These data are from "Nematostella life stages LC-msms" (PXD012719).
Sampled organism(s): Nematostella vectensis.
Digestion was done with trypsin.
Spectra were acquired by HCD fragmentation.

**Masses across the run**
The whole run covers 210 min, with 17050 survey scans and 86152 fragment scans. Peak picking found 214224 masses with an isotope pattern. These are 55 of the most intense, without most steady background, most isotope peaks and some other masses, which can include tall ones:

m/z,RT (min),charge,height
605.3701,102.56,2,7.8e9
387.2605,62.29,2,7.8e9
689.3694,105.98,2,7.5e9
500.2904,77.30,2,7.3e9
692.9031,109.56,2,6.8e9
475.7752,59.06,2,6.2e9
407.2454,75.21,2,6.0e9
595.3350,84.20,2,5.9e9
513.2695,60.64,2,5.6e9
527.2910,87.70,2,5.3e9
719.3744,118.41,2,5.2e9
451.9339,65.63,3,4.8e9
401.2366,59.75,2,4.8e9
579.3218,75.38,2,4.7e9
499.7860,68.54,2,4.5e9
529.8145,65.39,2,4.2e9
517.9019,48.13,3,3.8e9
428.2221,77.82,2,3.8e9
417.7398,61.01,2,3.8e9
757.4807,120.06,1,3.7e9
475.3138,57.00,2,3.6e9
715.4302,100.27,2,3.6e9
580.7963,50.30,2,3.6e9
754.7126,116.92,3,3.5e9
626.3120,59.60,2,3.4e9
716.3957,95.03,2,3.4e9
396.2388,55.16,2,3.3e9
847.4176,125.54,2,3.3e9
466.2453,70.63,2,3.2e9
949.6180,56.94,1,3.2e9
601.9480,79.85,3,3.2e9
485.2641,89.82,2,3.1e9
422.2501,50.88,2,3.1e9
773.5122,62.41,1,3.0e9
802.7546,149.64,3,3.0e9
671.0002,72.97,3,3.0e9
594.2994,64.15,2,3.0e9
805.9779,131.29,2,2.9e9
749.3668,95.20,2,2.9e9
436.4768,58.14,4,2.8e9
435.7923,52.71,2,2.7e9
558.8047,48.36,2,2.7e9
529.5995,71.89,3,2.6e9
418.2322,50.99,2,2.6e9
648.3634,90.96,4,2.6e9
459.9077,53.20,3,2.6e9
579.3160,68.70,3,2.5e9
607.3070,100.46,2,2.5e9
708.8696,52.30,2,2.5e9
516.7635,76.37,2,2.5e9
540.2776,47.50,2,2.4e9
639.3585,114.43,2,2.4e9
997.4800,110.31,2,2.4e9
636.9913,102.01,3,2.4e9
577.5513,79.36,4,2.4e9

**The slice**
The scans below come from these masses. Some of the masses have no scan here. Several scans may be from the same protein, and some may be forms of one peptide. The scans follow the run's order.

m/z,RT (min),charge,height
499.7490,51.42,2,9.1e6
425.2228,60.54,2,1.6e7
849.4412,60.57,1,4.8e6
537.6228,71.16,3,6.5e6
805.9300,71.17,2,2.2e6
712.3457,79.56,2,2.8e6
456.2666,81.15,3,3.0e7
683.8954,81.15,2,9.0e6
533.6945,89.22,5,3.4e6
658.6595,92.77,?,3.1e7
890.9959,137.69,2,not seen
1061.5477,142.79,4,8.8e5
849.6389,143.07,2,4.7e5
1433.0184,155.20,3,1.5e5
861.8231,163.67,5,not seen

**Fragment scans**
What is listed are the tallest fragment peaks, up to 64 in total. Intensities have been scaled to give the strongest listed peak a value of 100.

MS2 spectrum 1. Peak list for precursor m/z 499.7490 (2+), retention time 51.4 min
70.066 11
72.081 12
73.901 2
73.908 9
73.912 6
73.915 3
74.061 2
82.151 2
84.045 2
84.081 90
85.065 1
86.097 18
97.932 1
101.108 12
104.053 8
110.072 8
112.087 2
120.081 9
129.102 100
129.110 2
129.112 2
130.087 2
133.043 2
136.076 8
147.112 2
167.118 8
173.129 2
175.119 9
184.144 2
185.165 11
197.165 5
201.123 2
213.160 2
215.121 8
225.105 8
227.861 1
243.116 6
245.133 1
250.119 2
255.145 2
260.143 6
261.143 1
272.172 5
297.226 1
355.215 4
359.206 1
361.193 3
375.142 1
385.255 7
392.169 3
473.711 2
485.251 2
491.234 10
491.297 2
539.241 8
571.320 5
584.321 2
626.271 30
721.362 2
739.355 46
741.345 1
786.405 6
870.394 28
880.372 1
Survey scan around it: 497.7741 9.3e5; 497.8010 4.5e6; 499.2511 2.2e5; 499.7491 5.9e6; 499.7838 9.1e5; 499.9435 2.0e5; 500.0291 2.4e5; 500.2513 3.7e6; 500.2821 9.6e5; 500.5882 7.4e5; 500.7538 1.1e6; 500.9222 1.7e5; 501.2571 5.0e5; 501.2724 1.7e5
First choice: KMLSFC(cam)GR
How sure: 99%
From: Uncharacterized protein (NEMVEDRAFT_v1g236715, A7RX67)
Fragment assignments:
- 84.081: Imm-K-NH3
- 739.355: y6
- 626.271: y5
- 870.394: y7
- 86.097: Imm-L/I
- 101.108: a1
- 491.234: p-NH3^2
- 120.081: Imm-F
- 175.119: y1
- 539.241: y4
- 104.053: Imm-M
- 243.116: b2-NH3
- 260.143: b2
- 355.215: b3-H2O
- 392.169: y3
- 133.043: Imm-C(cam)
- 129.112: Imm-R
- 112.087: Imm-R-NH3
- 375.142: y3-NH3

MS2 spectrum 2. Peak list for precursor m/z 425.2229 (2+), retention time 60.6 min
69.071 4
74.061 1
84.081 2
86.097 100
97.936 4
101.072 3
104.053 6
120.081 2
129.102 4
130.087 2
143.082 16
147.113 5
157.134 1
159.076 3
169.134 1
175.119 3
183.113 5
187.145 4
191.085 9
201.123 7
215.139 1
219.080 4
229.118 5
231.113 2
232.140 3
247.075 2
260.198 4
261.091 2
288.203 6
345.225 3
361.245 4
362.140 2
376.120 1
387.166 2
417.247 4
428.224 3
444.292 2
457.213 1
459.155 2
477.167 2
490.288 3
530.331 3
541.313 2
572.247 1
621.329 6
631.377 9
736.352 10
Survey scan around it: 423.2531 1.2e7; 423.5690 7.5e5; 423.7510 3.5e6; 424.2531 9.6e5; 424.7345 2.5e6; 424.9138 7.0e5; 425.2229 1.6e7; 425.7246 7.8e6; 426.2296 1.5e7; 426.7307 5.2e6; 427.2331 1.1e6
First choice: IDMETLK
How sure: 99%
From: Uncharacterized protein (NEMVEDRAFT_v1g236715, A7RX67)
Fragment assignments:
- 86.097: Imm-L/I
- 736.352: y6
- 201.123: a2
- 621.329: y5
- 104.053: Imm-M
- 229.118: b2
- 147.113: y1
- 361.245: y3
- 219.080: internal DM-CO
- 129.102: y1-H2O
- 260.198: y2
- 187.145: internal TL-CO
- 490.288: y4
- 362.140: internal MET
- 477.167: internal DMET
- 84.081: Imm-K-NH3
- 247.075: internal DM
- 130.087: y1-NH3
- 261.091: internal ME
- 74.061: Imm-T
- 376.120: internal DME
- 215.139: internal TL

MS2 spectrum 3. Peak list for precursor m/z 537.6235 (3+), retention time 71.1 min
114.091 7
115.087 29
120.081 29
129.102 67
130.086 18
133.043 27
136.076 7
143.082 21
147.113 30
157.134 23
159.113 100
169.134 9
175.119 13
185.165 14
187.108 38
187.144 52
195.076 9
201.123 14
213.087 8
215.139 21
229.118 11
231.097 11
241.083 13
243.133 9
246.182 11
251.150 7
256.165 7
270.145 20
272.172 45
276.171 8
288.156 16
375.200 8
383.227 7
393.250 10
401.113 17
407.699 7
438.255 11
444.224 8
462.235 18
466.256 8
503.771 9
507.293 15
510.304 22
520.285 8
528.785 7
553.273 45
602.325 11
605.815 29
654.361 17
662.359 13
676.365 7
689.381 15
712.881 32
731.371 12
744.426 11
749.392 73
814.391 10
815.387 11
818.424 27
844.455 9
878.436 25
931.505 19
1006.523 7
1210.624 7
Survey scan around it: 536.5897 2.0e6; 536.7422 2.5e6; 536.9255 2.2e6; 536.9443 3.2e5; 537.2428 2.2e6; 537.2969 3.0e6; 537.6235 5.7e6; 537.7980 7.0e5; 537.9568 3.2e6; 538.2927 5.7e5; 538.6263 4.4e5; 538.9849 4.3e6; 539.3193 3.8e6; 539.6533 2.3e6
First choice: SVTIGFKEPVGTYGR
How sure: 99%
From: Glucose-6-phosphate 1-dehydrogenase (NEMVEDRAFT_v1g246951, A7SRK6)
Fragment assignments:
- 159.113: a2
- 749.392: y7
- 187.144: internal TI-CO
- 553.273: y5
- 187.108: b2
- 712.881: y13^2
- 120.081: Imm-F
- 605.815: y11^2
- 878.436: y8
- 215.139: internal TI
- 270.145: b3-H2O
- 462.235: internal GFKE
- 288.156: b3
- 201.123: internal VT
- 662.359: y12^2
- 175.119: y1
- 503.771: y9^2
- 844.455: b8-H2O
- 276.171: internal FK
- 375.200: y7^2
- 1210.624: y11
- 136.076: Imm-Y
- 383.227: b4-H2O
- 1006.523: y9

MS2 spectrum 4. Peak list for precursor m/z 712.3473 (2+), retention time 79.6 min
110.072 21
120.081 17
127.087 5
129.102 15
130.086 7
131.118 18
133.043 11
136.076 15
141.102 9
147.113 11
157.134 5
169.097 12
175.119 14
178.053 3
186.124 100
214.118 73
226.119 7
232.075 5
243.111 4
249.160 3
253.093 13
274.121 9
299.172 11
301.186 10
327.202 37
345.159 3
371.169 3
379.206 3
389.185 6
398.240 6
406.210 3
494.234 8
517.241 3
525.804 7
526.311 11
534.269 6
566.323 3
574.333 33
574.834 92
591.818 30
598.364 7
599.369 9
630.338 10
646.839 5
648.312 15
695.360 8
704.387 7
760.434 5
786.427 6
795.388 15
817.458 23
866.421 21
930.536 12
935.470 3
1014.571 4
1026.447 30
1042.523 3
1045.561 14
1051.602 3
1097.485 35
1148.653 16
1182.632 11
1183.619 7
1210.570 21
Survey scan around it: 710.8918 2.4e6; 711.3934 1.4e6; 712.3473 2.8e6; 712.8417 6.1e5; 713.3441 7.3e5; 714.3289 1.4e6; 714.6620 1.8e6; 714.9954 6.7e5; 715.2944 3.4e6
First choice: NVLAC(cam)AFNQQMK
How sure: 99%
From: Aminotransferase class I/classII large domain-containing protein (NEMVEDRAFT_v1g242756, A7S4A4)
Fragment assignments:
- 186.124: a2
- 214.118: b2
- 327.202: b3
- 1097.485: y9
- 1026.447: y8
- 1210.570: y10
- 866.421: y7
- 120.081: Imm-F
- 648.312: y5
- 129.102: y1-H2O
- 795.388: y6
- 133.043: Imm-C(cam)
- 147.113: y1
- 130.086: y1-NH3
- 398.240: b4
- 389.185: y3-NH3
- 534.269: y4
- 232.075: internal AC(cam)
- 406.210: y3
- 371.169: internal NQQ
- 517.241: y4-NH3
- 345.159: internal LAC(cam)

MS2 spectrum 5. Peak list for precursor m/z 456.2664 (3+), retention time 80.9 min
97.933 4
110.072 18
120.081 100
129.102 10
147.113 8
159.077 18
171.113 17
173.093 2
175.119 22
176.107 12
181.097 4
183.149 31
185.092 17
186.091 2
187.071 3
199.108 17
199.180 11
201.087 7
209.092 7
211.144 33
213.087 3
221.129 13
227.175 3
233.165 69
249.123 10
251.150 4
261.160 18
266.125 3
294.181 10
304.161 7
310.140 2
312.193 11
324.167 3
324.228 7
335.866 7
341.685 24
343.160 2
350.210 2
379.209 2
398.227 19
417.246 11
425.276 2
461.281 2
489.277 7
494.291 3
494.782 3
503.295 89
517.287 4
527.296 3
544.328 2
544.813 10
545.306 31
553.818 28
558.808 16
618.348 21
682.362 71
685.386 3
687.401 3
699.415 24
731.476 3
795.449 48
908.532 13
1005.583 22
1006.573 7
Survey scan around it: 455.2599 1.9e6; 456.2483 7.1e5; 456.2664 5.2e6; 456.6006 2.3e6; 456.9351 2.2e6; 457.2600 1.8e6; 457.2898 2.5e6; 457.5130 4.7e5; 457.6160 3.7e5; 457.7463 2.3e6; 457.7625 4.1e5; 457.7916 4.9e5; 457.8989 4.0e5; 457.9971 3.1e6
First choice: IFTPLLHQIER
How sure: 99%
From: Glucose-6-phosphate 1-dehydrogenase (NEMVEDRAFT_v1g246951, A7SRK6)
Fragment assignments:
- 120.081: Imm-F
- 503.295: y8^2
- 682.362: y5
- 233.165: a2
- 795.449: y6
- 211.144: internal PL
- 183.149: internal PL-CO
- 545.306: y4
- 553.818: y9^2
- 341.685: y5^2
- 175.119: y1
- 1005.583: y8
- 618.348: y10-H2O^2
- 398.227: y6^2
- 110.072: Imm-H
- 261.160: b2
- 171.113: internal TP-CO
- 199.108: internal TP
- 221.129: internal FT-CO
- 908.532: y7
- 312.193: internal TPL
- 417.246: y3
- 199.180: internal LL-CO
- 294.181: internal TPL-H2O
- 249.123: internal FT
- 544.813: y9-H2O^2
- 335.866: y8^3
- 324.228: internal PLL
- 304.161: y2
- 181.097: internal TP-H2O
- 251.150: internal LH
- 494.291: y8-H2O^2
- 527.296: y4-H2O
- 227.175: internal LL
- 266.125: internal HQ
- 494.782: y8-NH3^2
- 379.209: internal LHQ
- 425.276: internal TPLL

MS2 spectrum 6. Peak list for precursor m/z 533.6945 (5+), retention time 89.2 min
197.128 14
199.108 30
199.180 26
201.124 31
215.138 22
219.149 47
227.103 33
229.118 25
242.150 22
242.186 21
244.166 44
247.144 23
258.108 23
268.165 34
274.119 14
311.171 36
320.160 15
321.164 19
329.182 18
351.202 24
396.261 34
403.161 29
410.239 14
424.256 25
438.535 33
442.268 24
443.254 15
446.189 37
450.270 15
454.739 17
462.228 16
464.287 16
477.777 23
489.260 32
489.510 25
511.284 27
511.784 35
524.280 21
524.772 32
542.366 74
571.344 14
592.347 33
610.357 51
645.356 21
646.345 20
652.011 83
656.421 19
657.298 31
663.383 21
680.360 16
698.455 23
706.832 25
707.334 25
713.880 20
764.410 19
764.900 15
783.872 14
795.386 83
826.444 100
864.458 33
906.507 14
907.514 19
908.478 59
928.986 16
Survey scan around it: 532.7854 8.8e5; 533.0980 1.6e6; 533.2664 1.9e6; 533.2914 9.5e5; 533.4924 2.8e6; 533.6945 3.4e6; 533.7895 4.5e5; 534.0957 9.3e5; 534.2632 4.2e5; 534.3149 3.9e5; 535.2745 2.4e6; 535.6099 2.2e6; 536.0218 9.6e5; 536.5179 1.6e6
First choice: LQSLPAVPESLTHYGSFHGVPGLKK picked at isotope +2
How sure: 99%
From: Aminotransferase class I/classII large domain-containing protein (NEMVEDRAFT_v1g242756, A7S4A4)
Fragment assignments:
- 652.011: y18^3
- 542.366: y5
- 610.357: b6
- 311.171: b3-H2O
- 268.165: internal PAV
- 396.261: internal PGLK
- 864.458: y16^2
- 592.347: b6-H2O
- 424.256: b4-H2O
- 442.268: b4
- 698.455: y7
- 242.150: b2
- 645.356: y12^2
- 713.880: y13^2
- 764.410: y14^2
- 329.182: b3
- 928.986: y17^2

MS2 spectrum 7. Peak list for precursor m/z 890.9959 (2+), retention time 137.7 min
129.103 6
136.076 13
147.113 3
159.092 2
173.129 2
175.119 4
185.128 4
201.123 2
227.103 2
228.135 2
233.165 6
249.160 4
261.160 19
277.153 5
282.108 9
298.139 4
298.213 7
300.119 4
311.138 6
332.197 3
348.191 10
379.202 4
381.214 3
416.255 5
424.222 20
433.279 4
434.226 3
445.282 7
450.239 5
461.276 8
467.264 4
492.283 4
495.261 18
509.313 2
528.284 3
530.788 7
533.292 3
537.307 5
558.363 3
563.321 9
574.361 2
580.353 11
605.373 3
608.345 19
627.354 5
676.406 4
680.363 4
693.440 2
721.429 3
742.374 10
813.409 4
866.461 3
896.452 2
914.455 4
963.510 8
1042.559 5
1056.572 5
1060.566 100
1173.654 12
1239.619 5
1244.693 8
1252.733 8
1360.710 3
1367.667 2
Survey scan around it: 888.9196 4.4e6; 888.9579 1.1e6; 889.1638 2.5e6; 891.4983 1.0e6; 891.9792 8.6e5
First choice: LFYLALPPSVFVDATK
How sure: 99%
From: Glucose-6-phosphate 1-dehydrogenase (NEMVEDRAFT_v1g246951, A7SRK6)
Fragment assignments:
- 1060.566: y10
- 424.222: b3
- 261.160: b2
- 608.345: b5
- 495.261: internal FYLA
- 136.076: Imm-Y
- 1173.654: y11
- 580.353: a5
- 348.191: internal YLA
- 963.510: y9
- 1244.693: y12
- 461.276: internal YLAL
- 530.788: y10^2
- 298.213: internal LAL
- 233.165: a2
- 311.138: internal FY
- 129.103: y1-H2O
- 277.153: internal YL
- 537.307: b4
- 627.354: internal PPSVFV
- 1042.559: y10-H2O
- 249.160: internal YL-CO
- 680.363: y6
- 185.128: internal LA
- 866.461: y8
- 147.113: y1
- 721.429: b6
- 381.214: internal PPSV
- 533.292: y5
- 434.226: y4
- 528.284: internal PPSVF
- 509.313: a4

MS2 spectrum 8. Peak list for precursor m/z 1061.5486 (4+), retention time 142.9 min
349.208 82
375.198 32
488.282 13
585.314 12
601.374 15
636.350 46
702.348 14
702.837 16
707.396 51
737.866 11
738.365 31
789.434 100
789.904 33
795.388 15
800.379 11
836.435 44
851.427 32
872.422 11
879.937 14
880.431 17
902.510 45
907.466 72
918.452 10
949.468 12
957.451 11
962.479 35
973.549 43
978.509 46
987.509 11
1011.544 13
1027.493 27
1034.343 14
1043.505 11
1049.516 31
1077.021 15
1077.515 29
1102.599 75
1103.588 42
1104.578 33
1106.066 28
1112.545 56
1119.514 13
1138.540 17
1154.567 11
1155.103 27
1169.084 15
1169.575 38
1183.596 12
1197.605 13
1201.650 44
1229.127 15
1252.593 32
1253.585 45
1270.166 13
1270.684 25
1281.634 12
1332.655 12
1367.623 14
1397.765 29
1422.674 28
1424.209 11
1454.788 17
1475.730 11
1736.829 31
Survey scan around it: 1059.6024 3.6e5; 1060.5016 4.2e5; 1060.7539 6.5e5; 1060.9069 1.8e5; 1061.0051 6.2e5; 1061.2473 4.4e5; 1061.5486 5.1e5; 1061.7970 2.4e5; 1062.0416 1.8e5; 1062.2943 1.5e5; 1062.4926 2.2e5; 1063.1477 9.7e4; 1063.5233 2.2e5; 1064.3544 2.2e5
First choice: MLEHFMKPIEPIKDC(cam)NIIVFNGC(cam)GPVVEALGMLLAER picked at isotope +2
How sure: 60%
Also possible: MLEHFMKPIEPIKDC(cam)N(deam)IIVFNGC(cam)GPVVEALGMLLAER picked at isotope +1 - 20%; MLEHFMKPIEPIKDC(cam)NIIVFN(deam)GC(cam)GPVVEALGMLLAER picked at isotope +1 - 5%
The extra dalton could be deamidation or an isotope peak.
From: Aminotransferase class I/classII large domain-containing protein (NEMVEDRAFT_v1g242756, A7S4A4)
Fragment assignments for the first candidate:
- 789.434: y7
- 1102.599: y10
- 902.510: y8
- 1201.650: y11
- 836.435: y16^2
- 973.549: y9
- 375.198: y3
- 1397.765: y13
- 1422.674: b24^2
- 1155.103: b19^2
- 1454.788: y14
- 601.374: y5
- 488.282: y4

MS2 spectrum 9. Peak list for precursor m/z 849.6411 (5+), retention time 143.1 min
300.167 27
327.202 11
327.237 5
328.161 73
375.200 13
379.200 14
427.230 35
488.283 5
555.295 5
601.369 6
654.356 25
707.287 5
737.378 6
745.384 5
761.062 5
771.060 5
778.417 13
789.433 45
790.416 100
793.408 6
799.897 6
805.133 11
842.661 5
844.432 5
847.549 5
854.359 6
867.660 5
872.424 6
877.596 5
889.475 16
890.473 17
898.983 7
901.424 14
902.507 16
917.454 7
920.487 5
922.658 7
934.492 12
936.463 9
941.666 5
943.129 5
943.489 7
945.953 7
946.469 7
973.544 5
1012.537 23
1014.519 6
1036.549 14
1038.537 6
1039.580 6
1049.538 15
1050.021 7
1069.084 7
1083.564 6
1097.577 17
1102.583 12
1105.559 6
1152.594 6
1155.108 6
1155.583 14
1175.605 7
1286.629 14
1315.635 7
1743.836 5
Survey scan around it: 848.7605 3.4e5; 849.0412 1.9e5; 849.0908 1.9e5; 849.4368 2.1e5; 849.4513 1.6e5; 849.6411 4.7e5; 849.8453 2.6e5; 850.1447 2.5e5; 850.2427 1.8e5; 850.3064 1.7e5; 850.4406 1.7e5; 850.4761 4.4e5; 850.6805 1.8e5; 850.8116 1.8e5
First choice: MLEHFMKPIEPIKDC(cam)NIIVFNGC(cam)GPVVEALGMLLAER picked at isotope +3
How sure: 65%
Also possible: MLEHFMKPIEPIKDC(cam)NIIVFN(deam)GC(cam)GPVVEALGMLLAER picked at isotope +2 - 20%
The extra dalton could be deamidation or an isotope peak.
From: Aminotransferase class I/classII large domain-containing protein (NEMVEDRAFT_v1g242756, A7S4A4)
Fragment assignments for the first candidate:
- 789.433: y7
- 902.507: y8
- 375.200: y3
- 1102.583: y10
- 917.454: b7
- 1315.635: y24-NH3^2
- 1105.559: b18^2
- 1155.108: b19^2
- 737.378: b18^3
- 601.369: y5
- 488.283: y4
- 973.544: y9
- 555.295: b9-H2O^2

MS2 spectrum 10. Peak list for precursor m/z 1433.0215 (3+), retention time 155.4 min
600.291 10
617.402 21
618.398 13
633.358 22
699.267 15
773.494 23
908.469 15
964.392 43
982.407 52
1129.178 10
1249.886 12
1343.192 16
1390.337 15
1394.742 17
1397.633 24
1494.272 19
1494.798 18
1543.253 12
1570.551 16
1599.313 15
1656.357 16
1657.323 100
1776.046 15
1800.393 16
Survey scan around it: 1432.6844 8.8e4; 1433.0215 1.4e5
First choice: FGYTDDPSVPDDSITPTFAASVFYVENERWDGVPFILK picked at isotope +2
How sure: 60%
From: Glucose-6-phosphate 1-dehydrogenase (NEMVEDRAFT_v1g246951, A7SRK6), if the peptide is right
Fragment assignments:
- 1657.323: y29^2
- 982.407: b9
- 773.494: y7
- 617.402: y5
- 1343.192: y23^2
- 699.267: b6

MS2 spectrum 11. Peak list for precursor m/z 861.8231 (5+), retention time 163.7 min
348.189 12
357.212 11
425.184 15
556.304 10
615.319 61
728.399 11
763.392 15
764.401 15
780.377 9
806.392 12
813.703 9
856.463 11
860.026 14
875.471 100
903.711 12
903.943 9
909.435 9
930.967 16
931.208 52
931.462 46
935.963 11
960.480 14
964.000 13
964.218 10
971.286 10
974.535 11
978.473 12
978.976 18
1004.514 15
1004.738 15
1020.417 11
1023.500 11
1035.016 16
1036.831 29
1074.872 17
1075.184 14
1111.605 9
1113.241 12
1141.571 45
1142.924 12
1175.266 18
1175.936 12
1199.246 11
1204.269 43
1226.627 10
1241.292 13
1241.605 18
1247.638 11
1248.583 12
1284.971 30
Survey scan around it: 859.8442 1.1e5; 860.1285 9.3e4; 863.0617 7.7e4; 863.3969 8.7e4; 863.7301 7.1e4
First choice: SMAYLQSTSLLTQHYLEHMISDLDWLDHVFLPTNQR picked at isotope +2
How sure: 65%
Also possible: SMAYLQSTSLLTQ(deam)HYLEHMISDLDWLDHVFLPTNQR picked at isotope +1 - 10%; SMAYLQ(deam)STSLLTQHYLEHMISDLDWLDHVFLPTNQR picked at isotope +1 - 10%
The extra dalton could be deamidation or an isotope peak.
From: Aminotransferase class I/classII large domain-containing protein (NEMVEDRAFT_v1g242756, A7S4A4)
Fragment assignments for the first candidate:
- 875.471: y7
- 615.319: y5
- 1036.831: y25^3
- 978.976: y16^2 iso1
- 1035.016: y17^2
- 763.392: y12^2
- 960.480: y23^3
- 348.189: internal AYL
- 978.473: y16^2
- 728.399: y6
- 974.535: y8
- 1226.627: y10
- 556.304: y9^2
- 1111.605: y9

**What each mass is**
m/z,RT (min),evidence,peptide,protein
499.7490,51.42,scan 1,KMLSFC(cam)GR,Uncharacterized protein (A7RX67)
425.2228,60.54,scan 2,IDMETLK,Uncharacterized protein (A7RX67)
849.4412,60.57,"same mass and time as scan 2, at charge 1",IDMETLK,Uncharacterized protein (A7RX67)
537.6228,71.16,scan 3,SVTIGFKEPVGTYGR,Glucose-6-phosphate 1-dehydrogenase (A7SRK6)
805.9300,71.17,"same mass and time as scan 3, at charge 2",SVTIGFKEPVGTYGR,Glucose-6-phosphate 1-dehydrogenase (A7SRK6)
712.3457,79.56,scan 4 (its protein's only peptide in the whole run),NVLAC(cam)AFNQQMK,Aminotransferase class I/classII large domain-containing protein (A7S4A4) (rests on one peptide)
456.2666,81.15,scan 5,IFTPLLHQIER,Glucose-6-phosphate 1-dehydrogenase (A7SRK6)
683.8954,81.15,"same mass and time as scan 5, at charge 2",IFTPLLHQIER,Glucose-6-phosphate 1-dehydrogenase (A7SRK6)
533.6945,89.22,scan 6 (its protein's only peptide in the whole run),LQSLPAVPESLTHYGSFHGVPGLKK picked at isotope +2,Aminotransferase class I/classII large domain-containing protein (A7S4A4) (rests on one peptide)
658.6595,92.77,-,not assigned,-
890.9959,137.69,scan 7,LFYLALPPSVFVDATK,Glucose-6-phosphate 1-dehydrogenase (A7SRK6)
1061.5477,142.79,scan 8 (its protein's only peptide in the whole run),MLEHFMKPIEPIKDC(cam)NIIVFNGC(cam)GPVVEALGMLLAER picked at isotope +2 (uncertain),Aminotransferase class I/classII large domain-containing protein (A7S4A4) (rests on one peptide)
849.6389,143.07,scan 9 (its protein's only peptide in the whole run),MLEHFMKPIEPIKDC(cam)NIIVFNGC(cam)GPVVEALGMLLAER picked at isotope +3 (uncertain),Aminotransferase class I/classII large domain-containing protein (A7S4A4) (rests on one peptide)
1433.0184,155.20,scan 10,FGYTDDPSVPDDSITPTFAASVFYVENERWDGVPFILK picked at isotope +2 (uncertain),"Glucose-6-phosphate 1-dehydrogenase (A7SRK6), if the peptide is right"
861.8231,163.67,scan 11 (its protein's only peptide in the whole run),SMAYLQSTSLLTQHYLEHMISDLDWLDHVFLPTNQR picked at isotope +2 (uncertain),Aminotransferase class I/classII large domain-containing protein (A7S4A4) (rests on one peptide)

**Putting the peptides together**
- Scans 1 and 2: 2 peptides of Uncharacterized protein (NEMVEDRAFT_v1g236715, A7RX67). These scans cover residues 333-339 and 341-348 of its 411 residues.
- Scans 3, 5 and 7: 3 peptides of Glucose-6-phosphate 1-dehydrogenase (NEMVEDRAFT_v1g246951, A7SRK6). These scans cover residues 70-85, 165-179 and 397-407 of its 452 residues. Scan 10 may belong here too.
- Scans 4, 6, 8, 9 and 11: 4 peptides of Aminotransferase class I/classII large domain-containing protein (NEMVEDRAFT_v1g242756, A7S4A4). These scans cover residues 16-27, 58-82, 87-123 and 273-308 of its 418 residues.